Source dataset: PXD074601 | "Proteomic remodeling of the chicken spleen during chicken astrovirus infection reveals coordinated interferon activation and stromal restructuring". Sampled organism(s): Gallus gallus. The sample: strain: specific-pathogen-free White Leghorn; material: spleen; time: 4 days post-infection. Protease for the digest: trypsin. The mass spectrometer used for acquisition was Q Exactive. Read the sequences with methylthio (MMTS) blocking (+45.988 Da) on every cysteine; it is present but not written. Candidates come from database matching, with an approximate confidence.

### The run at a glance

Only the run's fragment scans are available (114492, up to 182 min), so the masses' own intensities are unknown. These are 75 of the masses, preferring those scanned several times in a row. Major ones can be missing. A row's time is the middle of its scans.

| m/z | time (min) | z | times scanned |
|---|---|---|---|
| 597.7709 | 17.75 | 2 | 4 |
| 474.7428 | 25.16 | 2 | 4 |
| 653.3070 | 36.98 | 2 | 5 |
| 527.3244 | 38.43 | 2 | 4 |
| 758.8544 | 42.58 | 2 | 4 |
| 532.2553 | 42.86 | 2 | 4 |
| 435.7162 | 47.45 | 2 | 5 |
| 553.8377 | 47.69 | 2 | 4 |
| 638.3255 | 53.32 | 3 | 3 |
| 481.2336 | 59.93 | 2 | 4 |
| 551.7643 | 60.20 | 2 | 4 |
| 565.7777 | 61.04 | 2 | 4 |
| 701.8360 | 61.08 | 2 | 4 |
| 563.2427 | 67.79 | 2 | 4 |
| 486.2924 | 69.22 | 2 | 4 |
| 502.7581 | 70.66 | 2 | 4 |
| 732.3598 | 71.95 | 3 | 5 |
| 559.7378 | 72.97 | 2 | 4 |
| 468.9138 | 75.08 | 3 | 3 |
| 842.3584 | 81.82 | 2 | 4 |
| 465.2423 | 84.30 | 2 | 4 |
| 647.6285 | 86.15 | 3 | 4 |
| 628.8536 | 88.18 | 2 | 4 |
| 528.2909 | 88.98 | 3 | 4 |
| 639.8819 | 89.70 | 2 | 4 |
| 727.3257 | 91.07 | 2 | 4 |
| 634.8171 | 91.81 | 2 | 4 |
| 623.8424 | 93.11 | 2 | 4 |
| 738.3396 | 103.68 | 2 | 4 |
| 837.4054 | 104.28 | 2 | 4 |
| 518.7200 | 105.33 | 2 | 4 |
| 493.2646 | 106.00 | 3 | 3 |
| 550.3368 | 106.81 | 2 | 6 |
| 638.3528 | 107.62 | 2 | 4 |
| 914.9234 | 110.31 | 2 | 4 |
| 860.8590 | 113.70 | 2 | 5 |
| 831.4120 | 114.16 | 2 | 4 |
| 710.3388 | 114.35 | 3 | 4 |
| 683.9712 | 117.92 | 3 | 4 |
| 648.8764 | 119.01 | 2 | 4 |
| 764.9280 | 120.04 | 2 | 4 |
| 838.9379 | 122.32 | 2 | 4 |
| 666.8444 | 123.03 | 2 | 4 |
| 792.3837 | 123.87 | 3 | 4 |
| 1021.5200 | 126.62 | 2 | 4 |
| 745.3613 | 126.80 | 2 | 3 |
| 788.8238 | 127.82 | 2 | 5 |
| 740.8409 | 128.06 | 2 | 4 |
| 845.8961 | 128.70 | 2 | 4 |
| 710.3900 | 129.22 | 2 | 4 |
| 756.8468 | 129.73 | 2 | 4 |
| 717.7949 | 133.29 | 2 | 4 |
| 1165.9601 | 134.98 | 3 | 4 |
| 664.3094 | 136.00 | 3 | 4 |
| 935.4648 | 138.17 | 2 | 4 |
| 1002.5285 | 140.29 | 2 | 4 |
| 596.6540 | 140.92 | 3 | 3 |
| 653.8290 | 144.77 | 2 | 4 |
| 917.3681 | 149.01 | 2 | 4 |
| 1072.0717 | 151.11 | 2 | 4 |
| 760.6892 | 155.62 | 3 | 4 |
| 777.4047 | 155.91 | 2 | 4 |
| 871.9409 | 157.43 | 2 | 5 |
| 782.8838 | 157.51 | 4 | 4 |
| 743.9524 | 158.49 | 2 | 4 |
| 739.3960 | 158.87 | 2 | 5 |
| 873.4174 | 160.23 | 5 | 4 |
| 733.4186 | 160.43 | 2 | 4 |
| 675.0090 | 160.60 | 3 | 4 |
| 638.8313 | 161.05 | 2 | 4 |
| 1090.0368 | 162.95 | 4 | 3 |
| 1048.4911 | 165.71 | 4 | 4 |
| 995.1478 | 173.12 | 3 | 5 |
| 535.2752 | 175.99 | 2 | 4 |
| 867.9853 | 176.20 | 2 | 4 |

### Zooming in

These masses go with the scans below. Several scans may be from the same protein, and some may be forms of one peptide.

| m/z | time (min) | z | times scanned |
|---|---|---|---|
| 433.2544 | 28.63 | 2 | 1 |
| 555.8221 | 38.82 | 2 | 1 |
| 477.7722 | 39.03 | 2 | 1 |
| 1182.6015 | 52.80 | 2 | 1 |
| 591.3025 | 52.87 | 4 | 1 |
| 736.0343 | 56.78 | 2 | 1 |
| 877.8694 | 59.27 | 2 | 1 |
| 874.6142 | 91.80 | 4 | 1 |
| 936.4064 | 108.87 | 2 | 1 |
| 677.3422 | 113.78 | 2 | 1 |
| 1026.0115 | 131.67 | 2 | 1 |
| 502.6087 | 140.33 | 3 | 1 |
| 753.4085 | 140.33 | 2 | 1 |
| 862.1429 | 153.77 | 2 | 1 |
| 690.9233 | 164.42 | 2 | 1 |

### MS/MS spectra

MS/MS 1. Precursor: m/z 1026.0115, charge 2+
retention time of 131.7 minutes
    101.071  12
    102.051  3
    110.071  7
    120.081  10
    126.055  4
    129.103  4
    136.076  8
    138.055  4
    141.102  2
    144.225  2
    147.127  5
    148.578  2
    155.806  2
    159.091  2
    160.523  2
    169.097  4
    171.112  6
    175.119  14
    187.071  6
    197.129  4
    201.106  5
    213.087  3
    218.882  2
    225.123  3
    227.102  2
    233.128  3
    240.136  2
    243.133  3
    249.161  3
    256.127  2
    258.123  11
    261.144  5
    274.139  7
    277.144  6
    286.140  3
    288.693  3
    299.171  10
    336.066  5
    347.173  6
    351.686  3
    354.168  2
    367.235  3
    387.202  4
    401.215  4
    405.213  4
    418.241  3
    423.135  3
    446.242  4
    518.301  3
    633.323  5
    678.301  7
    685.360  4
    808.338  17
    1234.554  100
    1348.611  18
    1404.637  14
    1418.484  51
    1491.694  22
Sequence: VAQFLSGIPETVPCSSVNR isolated at M+1 [90%]
From: Acetyl-CoA acyltransferase 1 (ACAA1, A0A8V1AB84)
Ions assigned:
* 101.07 = imm(Q)
* 120.08 = imm(F)
* 171.11 = b(2)
* 175.12 = y(1)
* 197.13 = int VP
* 227.10 = int PE
* 256.13 = int SSV-18
* 274.14 = int SSV
* 299.17 = b(3)
* 347.17 = int AQF
* 405.21 = int FLSG
* 423.14 = int CSSV
* 446.24 = b(4)
* 685.36 = b(7)-18
* 808.34 = y(7)
* 1234.55 = y(11)
* 1491.69 = y(14)

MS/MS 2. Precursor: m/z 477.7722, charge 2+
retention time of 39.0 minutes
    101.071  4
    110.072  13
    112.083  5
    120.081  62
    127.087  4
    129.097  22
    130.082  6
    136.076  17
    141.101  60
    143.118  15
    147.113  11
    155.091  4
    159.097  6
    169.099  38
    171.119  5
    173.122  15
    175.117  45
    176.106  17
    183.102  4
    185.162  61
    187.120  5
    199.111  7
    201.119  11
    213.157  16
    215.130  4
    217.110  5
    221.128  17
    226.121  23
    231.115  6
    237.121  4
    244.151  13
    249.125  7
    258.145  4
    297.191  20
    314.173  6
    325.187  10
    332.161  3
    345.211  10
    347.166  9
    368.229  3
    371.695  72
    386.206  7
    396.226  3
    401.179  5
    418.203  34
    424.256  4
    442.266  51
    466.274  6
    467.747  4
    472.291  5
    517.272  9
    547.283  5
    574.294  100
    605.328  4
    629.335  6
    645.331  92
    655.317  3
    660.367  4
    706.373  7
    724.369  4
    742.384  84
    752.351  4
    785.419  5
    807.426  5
Sequence: LVPAGVAGDR [99%]
From: Eukaryotic translation initiation factor 3 subunit J (EIF3J, Q5ZKA4)
Ions assigned:
* 175.12 = y(1)
* 185.16 = a(2)
* 213.16 = b(2)
* 325.19 = int VPAG
* 347.17 = y(3)
* 371.70 = y(8)(2+)
* 396.23 = int PAGVA
* 401.18 = y(4)-17
* 418.20 = y(4)
* 517.27 = y(5)
* 574.29 = y(6)
* 645.33 = y(7)
* 724.37 = y(8)-18
* 742.38 = y(8)

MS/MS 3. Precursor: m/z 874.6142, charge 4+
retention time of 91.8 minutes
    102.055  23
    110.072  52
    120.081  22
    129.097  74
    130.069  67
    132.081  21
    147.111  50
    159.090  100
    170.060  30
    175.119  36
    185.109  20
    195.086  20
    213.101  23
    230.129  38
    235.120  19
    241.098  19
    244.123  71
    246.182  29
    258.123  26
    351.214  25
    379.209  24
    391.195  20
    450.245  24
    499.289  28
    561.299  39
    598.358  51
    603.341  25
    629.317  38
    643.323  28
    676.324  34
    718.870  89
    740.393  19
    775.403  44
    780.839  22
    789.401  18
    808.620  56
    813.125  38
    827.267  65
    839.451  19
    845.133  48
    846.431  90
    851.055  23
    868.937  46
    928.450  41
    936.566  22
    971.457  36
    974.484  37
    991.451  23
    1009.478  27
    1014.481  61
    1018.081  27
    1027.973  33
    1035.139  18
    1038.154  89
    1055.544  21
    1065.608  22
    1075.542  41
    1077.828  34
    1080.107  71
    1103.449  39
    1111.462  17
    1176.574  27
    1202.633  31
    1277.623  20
Sequence: WAGEDEEDDVKDNWDDEEEEEEVKEAEVK [60%]
From: Eukaryotic translation initiation factor 3 subunit J (EIF3J, Q5ZKA4), if the peptide is right
Ions assigned:
* 102.06 = imm(E)
* 147.11 = y(1)
* 159.09 = imm(W)
* 230.13 = a(2)
* 246.18 = y(2)
* 258.12 = b(2)
* 1018.08 = y(25)(3+)
* 1080.11 = y(27)(3+)
* 1111.46 = y(18)(2+)

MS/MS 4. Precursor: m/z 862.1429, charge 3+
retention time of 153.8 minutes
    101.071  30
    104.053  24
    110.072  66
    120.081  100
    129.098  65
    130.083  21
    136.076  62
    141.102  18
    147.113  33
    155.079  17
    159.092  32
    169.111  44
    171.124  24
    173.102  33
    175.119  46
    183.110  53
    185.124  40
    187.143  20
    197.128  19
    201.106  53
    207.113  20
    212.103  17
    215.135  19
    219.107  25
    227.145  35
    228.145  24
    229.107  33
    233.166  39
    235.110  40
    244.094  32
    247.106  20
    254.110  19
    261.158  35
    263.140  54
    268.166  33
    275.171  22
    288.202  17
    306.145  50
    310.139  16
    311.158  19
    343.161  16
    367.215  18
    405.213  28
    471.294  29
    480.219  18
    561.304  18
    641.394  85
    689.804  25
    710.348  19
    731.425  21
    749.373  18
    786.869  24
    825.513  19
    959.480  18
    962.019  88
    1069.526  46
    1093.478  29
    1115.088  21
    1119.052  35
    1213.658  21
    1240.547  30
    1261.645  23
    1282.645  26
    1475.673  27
Sequence: SFAVVGVPPDVMGIGPAYAIPVAVQK isolated at M+2 [90%]
From: Acetyl-CoA acyltransferase 1 (ACAA1, A0A8V1AB84)
Ions assigned:
* 101.07 = imm(Q)
* 104.05 = imm(M)
* 120.08 = imm(F)
* 136.08 = imm(Y)
* 147.11 = y(1)
* 207.11 = a(2)
* 235.11 = b(2)
* 268.17 = int IGP
* 275.17 = y(2)
* 306.15 = b(3)
* 310.14 = int PPD
* 405.21 = b(4)
* 561.30 = b(6)
* 641.39 = y(6)
* 825.51 = y(8)
* 962.02 = y(19)(2+)

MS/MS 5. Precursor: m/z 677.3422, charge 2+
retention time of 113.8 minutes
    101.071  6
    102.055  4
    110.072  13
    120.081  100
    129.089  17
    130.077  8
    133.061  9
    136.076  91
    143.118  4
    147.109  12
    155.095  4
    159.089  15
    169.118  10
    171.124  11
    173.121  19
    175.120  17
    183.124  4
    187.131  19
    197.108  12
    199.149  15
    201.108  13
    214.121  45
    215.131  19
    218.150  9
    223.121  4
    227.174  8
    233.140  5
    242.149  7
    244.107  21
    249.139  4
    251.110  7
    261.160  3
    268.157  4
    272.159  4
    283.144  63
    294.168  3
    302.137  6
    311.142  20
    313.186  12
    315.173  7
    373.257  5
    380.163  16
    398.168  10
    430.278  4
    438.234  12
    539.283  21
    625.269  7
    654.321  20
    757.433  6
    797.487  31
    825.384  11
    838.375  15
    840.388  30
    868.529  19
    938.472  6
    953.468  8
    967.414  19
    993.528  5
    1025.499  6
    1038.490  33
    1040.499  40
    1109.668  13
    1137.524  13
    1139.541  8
Sequence: ITNSLTVLCSEK [90%]
From: Eukaryotic translation initiation factor 3 subunit J (EIF3J, Q5ZKA4)
Ions assigned:
* 102.06 = imm(E)
* 625.27 = y(5)
* 825.38 = y(7)
* 938.47 = y(8)
* 1025.50 = y(9)
* 1139.54 = y(10)

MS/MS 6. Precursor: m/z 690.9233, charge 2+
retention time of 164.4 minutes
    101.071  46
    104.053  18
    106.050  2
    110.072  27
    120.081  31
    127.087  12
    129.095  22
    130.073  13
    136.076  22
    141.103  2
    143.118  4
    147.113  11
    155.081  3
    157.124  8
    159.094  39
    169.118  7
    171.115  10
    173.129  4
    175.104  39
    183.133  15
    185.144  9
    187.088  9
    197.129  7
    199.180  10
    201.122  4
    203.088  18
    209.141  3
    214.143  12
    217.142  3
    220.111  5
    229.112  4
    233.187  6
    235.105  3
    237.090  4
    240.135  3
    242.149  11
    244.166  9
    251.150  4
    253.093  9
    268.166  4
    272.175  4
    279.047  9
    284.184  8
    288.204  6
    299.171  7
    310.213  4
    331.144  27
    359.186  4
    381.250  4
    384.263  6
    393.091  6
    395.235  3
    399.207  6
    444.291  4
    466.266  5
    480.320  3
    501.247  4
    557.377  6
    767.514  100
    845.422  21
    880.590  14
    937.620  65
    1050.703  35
Sequence: AMQLGLPILGVLR [99%]
From: Acetyl-CoA acyltransferase 1 (ACAA1, A0A8V1AB84)
Ions assigned:
* 101.07 = imm(Q)
* 104.05 = imm(M)
* 203.09 = b(2)
* 268.17 = int GLP
* 288.20 = y(2)
* 299.17 = int QLG
* 331.14 = b(3)
* 381.25 = int LGLP
* 384.26 = y(7)(2+)
* 444.29 = y(4)
* 480.32 = int PILGV
* 501.25 = b(5)
* 557.38 = y(5)
* 767.51 = y(7)
* 880.59 = y(8)
* 937.62 = y(9)
* 1050.70 = y(10)

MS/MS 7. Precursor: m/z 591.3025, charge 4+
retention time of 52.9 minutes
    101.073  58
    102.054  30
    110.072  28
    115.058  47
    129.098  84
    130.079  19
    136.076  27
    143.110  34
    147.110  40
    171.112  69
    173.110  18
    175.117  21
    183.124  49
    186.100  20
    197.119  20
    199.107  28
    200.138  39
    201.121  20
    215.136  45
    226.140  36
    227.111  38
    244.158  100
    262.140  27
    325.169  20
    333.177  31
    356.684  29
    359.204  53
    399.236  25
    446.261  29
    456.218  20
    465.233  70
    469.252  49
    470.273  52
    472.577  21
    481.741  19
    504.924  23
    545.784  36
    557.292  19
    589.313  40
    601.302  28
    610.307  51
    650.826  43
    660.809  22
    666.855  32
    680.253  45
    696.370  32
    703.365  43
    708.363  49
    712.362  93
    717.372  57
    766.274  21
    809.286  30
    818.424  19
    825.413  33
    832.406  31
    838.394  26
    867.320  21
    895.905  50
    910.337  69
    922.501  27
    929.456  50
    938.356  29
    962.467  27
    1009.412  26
Sequence: RLEAPEEHKELTPEEQLADK [99%]
From: Eukaryotic translation initiation factor 3 subunit J (EIF3J, Q5ZKA4)
Ions assigned:
* 102.05 = imm(E)
* 110.07 = imm(H)
* 147.11 = y(1)
* 262.14 = y(2)
* 333.18 = y(3)
* 399.24 = b(3)
* 446.26 = y(4)
* 465.23 = y(8)(2+)
* 470.27 = b(4)
* 481.74 = b(8)(2+)
* 545.78 = b(9)(2+)
* 557.29 = y(5)-17
* 601.30 = b(10)-18(2+)
* 610.31 = b(10)(2+)
* 666.86 = b(11)(2+)
* 696.37 = b(6)
* 703.37 = y(6)
* 708.36 = b(12)-18(2+)
* 717.37 = b(12)(2+)
* 825.41 = b(7)
* 832.41 = y(7)
* 929.46 = y(8)
* 962.47 = b(8)
Looks chimeric with: VAVTEGCDPSR, 2+, precursor 590.26. Ions: b(2) 171.11, y(1) 175.12, y(3) 359.20, y(6) 680.25, y(7) 809.29, y(8) 910.34, y(9) 1009.41

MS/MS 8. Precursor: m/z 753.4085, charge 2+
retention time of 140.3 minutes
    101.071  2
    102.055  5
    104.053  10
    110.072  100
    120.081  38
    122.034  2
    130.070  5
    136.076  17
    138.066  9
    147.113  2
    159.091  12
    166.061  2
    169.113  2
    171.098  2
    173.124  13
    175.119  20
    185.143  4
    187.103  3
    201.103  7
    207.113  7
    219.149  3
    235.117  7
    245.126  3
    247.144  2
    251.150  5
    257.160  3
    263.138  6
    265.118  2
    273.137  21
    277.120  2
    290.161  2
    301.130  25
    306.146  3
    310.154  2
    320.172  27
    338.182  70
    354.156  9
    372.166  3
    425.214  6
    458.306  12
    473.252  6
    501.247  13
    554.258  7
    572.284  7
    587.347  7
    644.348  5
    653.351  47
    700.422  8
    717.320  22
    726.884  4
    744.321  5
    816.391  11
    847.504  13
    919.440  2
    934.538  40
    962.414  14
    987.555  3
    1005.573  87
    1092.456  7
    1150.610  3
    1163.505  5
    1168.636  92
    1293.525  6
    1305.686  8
Sequence: SLHYASFLEALVR [99%]
From: Eukaryotic translation initiation factor 3 subunit J (EIF3J, Q5ZKA4)
Ions assigned:
* 102.06 = imm(E)
* 110.07 = imm(H)
* 120.08 = imm(F)
* 136.08 = imm(Y)
* 175.12 = y(1)
* 251.15 = int LH
* 257.16 = y(2)-17
* 273.14 = int HY-28
* 301.13 = int HY
* 306.15 = int ASF
* 320.17 = b(3)-18
* 338.18 = b(3)
* 372.17 = int HYA
* 458.31 = y(4)
* 473.25 = a(4)
* 501.25 = b(4)
* 572.28 = b(5)
* 587.35 = y(5)
* 644.35 = y(11)-18(2+)
* 653.35 = y(11)(2+)
* 847.50 = y(7)
* 934.54 = y(8)
* 987.56 = y(9)-18
* 1005.57 = y(9)
* 1168.64 = y(10)
* 1305.69 = y(11)
Looks chimeric with: SFEAGHDAFMAEFVYEYSR, 3+, precursor 752.66. Ions: y(3) 425.21, y(4) 554.26, y(5) 717.32, y(6) 816.39, b(12) 1293.53

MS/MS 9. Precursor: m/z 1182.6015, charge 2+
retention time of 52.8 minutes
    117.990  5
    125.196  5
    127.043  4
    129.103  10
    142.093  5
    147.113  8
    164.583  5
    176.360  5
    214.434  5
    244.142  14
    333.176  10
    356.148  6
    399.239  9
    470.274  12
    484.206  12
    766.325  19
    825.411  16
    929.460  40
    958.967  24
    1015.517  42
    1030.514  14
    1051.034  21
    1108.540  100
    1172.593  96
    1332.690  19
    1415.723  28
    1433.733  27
Sequence: RLEAPEEHKELTPEEQLADK isolated at M+2 [90%]
From: Eukaryotic translation initiation factor 3 subunit J (EIF3J, Q5ZKA4)
Ions assigned:
* 129.10 = y(1)-18
* 147.11 = y(1)
* 333.18 = y(3)
* 356.15 = int PEE
* 399.24 = b(3)
* 470.27 = b(4)
* 484.21 = int PEEQ
* 825.41 = b(7)
* 929.46 = y(8)
* 958.97 = b(16)(2+)
* 1015.52 = b(17)(2+)
* 1030.51 = y(9)
* 1051.03 = b(18)(2+)
* 1108.54 = b(19)(2+)
* 1172.59 = precursor-18(2+)
* 1332.69 = b(11)
* 1415.72 = b(12)-18
* 1433.73 = b(12)

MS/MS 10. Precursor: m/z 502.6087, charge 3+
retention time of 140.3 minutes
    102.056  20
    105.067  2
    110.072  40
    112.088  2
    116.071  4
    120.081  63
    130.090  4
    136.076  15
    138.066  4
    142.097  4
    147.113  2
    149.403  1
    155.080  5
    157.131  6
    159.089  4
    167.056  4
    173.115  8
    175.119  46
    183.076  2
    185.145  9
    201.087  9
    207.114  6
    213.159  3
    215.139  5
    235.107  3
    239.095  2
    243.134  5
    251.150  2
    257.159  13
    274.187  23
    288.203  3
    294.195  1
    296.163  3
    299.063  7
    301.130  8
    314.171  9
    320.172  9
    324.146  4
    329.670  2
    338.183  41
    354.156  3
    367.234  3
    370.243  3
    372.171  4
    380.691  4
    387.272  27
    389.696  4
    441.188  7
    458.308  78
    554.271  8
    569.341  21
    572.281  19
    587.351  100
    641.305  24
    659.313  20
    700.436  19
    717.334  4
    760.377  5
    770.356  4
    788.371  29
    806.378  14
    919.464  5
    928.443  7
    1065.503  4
The same neutral mass as scan 8, in a different charge state and at about the same time. Recurring here: that scan's b(3), b(5), y(1), y(4) and y(5).
Sequence: SLHYASFLEALVR [99%]
From: Eukaryotic translation initiation factor 3 subunit J (EIF3J, Q5ZKA4)
Ions assigned:
* 102.06 = imm(E)
* 110.07 = imm(H)
* 112.09 = imm(R-17)
* 120.08 = imm(F)
* 136.08 = imm(Y)
* 175.12 = y(1)
* 183.08 = int EA-18
* 201.09 = int EA
* 207.11 = int YA-28
* 213.16 = int LV
* 215.14 = int LE-28
* 235.11 = int YA
* 243.13 = int LE
* 251.15 = int LH
* 257.16 = y(2)-17
* 274.19 = y(2)
* 296.16 = int LEA-18
* 301.13 = int HY
* 314.17 = int LEA
* 320.17 = b(3)-18
* 338.18 = b(3)
* 370.24 = y(3)-17
* 387.27 = y(3)
* 458.31 = y(4)
* 554.27 = b(5)-18
* 569.34 = y(5)-18
* 572.28 = b(5)
* 587.35 = y(5)
* 641.31 = b(6)-18
* 659.31 = b(6)
* 700.44 = y(6)
* 788.37 = b(7)-18
* 806.38 = b(7)
* 919.46 = b(8)

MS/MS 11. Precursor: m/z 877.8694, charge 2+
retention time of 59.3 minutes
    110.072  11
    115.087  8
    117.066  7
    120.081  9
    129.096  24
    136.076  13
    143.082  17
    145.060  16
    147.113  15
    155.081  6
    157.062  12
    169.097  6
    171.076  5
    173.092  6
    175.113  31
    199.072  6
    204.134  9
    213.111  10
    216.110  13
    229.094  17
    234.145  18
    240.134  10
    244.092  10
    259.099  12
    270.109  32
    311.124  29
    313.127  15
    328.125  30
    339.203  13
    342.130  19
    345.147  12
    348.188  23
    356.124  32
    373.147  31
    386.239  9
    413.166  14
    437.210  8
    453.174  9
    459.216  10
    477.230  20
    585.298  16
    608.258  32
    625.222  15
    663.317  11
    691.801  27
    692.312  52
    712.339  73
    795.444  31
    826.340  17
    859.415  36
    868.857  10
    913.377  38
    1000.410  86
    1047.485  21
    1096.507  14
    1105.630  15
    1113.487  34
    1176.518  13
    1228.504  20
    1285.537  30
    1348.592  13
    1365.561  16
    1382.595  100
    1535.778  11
Sequence: SGNNPGDISSSMMENSK [99%]
From: Acetyl-CoA acyltransferase 1 (ACAA1, A0A8V1AB84)
Ions assigned:
* 117.07 = a(2)
* 145.06 = b(2)
* 147.11 = y(1)
* 155.08 = int PG
* 229.09 = int NN
* 234.15 = y(2)
* 244.09 = int EN
* 270.11 = int PGD
* 348.19 = y(3)
* 356.12 = b(4)-17
* 373.15 = b(4)
* 453.17 = b(5)-17
* 459.22 = y(4)-18
* 477.23 = y(4)
* 625.22 = b(7)-17
* 691.80 = y(13)(2+)
* 826.34 = y(7)
* 868.86 = precursor-18(2+)
* 913.38 = y(8)
* 1000.41 = y(9)
* 1113.49 = y(10)
* 1285.54 = y(12)
* 1365.56 = y(13)-17
* 1382.60 = y(13)

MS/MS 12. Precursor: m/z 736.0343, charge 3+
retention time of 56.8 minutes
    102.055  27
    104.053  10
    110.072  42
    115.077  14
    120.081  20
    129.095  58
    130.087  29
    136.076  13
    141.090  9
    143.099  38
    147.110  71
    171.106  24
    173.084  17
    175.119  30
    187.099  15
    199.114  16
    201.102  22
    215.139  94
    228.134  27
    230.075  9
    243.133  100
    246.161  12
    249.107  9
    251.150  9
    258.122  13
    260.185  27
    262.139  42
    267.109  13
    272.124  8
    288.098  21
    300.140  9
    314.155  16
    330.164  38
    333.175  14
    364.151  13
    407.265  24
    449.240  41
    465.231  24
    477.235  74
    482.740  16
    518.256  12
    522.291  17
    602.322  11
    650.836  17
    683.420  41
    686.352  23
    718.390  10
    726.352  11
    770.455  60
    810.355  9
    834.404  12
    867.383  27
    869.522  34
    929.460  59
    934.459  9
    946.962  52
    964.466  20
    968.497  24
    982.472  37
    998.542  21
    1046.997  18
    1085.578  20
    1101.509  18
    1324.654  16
Relative to scan 7, the neutral mass is about 156.10 Da lighter. Shared peaks include that scan's y(1), y(2), y(3), y(8) and y(8)(2+). Moved by the same mass: scan 7's b(3) to 243.13 (b(2) here).
Sequence: LEAPEEHKELTPEEQLADK [90%]
From: Eukaryotic translation initiation factor 3 subunit J (EIF3J, Q5ZKA4)
Ions assigned:
* 102.06 = imm(E)
* 110.07 = imm(H)
* 130.09 = y(1)-17
* 147.11 = y(1)
* 215.14 = a(2)
* 243.13 = b(2)
* 262.14 = y(2)
* 333.18 = y(3)
* 465.23 = y(8)(2+)
* 929.46 = y(8)
* 934.46 = b(8)
* 946.96 = y(16)(2+)
* 964.47 = b(17)-17(2+)
* 982.47 = y(17)(2+)
* 1047.00 = y(18)(2+)

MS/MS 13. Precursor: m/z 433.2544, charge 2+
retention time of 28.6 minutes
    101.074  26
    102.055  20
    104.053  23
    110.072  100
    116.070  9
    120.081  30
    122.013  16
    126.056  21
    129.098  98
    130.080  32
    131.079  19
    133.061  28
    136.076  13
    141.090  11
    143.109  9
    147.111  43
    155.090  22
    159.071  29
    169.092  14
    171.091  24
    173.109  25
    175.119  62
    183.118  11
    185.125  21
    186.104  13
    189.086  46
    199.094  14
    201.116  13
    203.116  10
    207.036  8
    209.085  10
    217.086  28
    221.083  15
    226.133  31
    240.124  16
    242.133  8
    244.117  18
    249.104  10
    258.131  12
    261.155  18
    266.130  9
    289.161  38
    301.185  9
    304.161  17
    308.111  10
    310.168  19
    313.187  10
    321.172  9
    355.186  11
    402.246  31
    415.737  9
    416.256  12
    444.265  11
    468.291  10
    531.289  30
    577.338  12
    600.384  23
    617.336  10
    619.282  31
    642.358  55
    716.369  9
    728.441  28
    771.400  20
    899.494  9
Sequence: HQALQLR [95%]
From: Pre-rRNA-processing protein TSR1 homolog (SMG6, A0A8V1ANL1)
Ions assigned:
* 110.07 = imm(H)
* 175.12 = y(1)
* 266.13 = b(2)
* 416.26 = y(3)
* 600.38 = y(5)
* 728.44 = y(6)

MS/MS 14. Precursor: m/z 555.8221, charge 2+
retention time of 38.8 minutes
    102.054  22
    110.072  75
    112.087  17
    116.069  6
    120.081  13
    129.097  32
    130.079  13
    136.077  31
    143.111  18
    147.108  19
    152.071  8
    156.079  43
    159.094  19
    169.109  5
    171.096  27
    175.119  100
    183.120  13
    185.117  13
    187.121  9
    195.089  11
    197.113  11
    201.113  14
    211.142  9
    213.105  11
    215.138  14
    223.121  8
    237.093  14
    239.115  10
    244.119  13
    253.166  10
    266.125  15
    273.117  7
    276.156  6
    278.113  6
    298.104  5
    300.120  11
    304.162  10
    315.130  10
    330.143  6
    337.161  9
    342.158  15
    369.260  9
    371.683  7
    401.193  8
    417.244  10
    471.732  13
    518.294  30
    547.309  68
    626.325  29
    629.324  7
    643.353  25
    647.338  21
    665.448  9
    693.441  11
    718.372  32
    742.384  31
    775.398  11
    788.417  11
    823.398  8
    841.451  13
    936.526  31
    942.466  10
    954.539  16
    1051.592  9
Compared with scan 2, this peptide measures about 156.10 Da heavier. Recurring here: that scan's y(1) and y(8). Shifted by that mass: scan 2's b(2) to 369.26 (b(3) here).
Sequence: RLVPAGVAGDR [99%]
From: Eukaryotic translation initiation factor 3 subunit J (EIF3J, Q5ZKA4)
Ions assigned:
* 112.09 = imm(R-17)
* 175.12 = y(1)
* 253.17 = b(2)-17
* 273.12 = y(2)-17
* 330.14 = y(3)-17
* 369.26 = b(3)
* 547.31 = precursor-17(2+)
* 665.45 = a(7)
* 693.44 = b(7)
* 742.38 = y(8)
* 841.45 = y(9)
* 936.53 = b(10)
* 954.54 = y(10)

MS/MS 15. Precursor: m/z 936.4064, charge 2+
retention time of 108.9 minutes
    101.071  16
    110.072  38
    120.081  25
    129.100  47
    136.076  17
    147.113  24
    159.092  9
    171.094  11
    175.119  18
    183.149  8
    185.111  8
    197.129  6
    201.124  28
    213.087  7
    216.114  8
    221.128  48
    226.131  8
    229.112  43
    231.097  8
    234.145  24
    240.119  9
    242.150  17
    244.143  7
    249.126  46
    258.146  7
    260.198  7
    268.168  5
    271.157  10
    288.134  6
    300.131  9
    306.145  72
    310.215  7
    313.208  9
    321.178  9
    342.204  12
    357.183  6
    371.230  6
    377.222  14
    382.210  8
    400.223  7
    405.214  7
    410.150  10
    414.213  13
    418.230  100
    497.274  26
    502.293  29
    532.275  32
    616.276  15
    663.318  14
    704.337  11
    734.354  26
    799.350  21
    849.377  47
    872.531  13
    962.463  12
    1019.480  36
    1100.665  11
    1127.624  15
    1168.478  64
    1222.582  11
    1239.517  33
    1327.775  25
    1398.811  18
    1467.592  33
Sequence: TFGVNNACGIDAMNPSSK [99%]
From: Eukaryotic translation initiation factor 3 subunit J (EIF3J, Q5ZKA4)
Ions assigned:
* 120.08 = imm(F)
* 147.11 = y(1)
* 221.13 = a(2)
* 234.15 = y(2)
* 249.13 = b(2)
* 288.13 = b(3)-18
* 300.13 = int NNA
* 306.15 = b(3)
* 321.18 = y(3)
* 400.22 = y(4)-18
* 405.21 = b(4)
* 418.23 = y(4)
* 532.28 = y(5)
* 616.28 = b(6)-17
* 663.32 = y(6)
* 704.34 = b(7)
* 734.35 = y(7)
* 849.38 = y(8)
* 962.46 = y(9)
* 1019.48 = y(10)
* 1168.48 = y(11)
* 1239.52 = y(12)
* 1467.59 = y(14)

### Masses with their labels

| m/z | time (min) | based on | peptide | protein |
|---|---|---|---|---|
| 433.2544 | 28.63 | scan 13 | HQALQLR | SMG6 |
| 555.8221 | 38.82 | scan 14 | RLVPAGVAGDR | EIF3J |
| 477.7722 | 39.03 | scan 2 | LVPAGVAGDR | EIF3J |
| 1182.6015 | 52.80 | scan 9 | RLEAPEEHKELTPEEQLADK isolated at M+2 | EIF3J |
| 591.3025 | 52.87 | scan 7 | RLEAPEEHKELTPEEQLADK | EIF3J |
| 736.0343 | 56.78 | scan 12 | LEAPEEHKELTPEEQLADK | EIF3J |
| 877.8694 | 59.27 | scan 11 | SGNNPGDISSSMMENSK | ACAA1 |
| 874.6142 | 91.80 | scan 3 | WAGEDEEDDVKDNWDDEEEEEEVKEAEVK (uncertain) | EIF3J, if the peptide is right |
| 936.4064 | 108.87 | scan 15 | TFGVNNACGIDAMNPSSK | EIF3J |
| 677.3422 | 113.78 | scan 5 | ITNSLTVLCSEK | EIF3J |
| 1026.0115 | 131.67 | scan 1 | VAQFLSGIPETVPCSSVNR isolated at M+1 | ACAA1 |
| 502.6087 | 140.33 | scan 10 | SLHYASFLEALVR | EIF3J |
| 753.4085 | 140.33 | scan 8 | SLHYASFLEALVR | EIF3J |
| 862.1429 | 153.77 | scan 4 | SFAVVGVPPDVMGIGPAYAIPVAVQK isolated at M+2 | ACAA1 |
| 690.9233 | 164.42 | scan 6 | AMQLGLPILGVLR | ACAA1 |

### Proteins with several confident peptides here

- Scans 1, 4, 6 and 11: 4 peptides of Acetyl-CoA acyltransferase 1 (ACAA1, A0A8V1AB84). These scans cover residues 111-129, 167-183 and 303-341 of its 434 residues.
- Scans 2, 5, 7, 8, 9, 10, 12, 14 and 15: 7 peptides of Eukaryotic translation initiation factor 3 subunit J (EIF3J, Q5ZKA4). These scans cover residues 22-32, 93-112, 130-147, 167-179 and 193-204 of its 252 residues. Scan 3 may belong here too.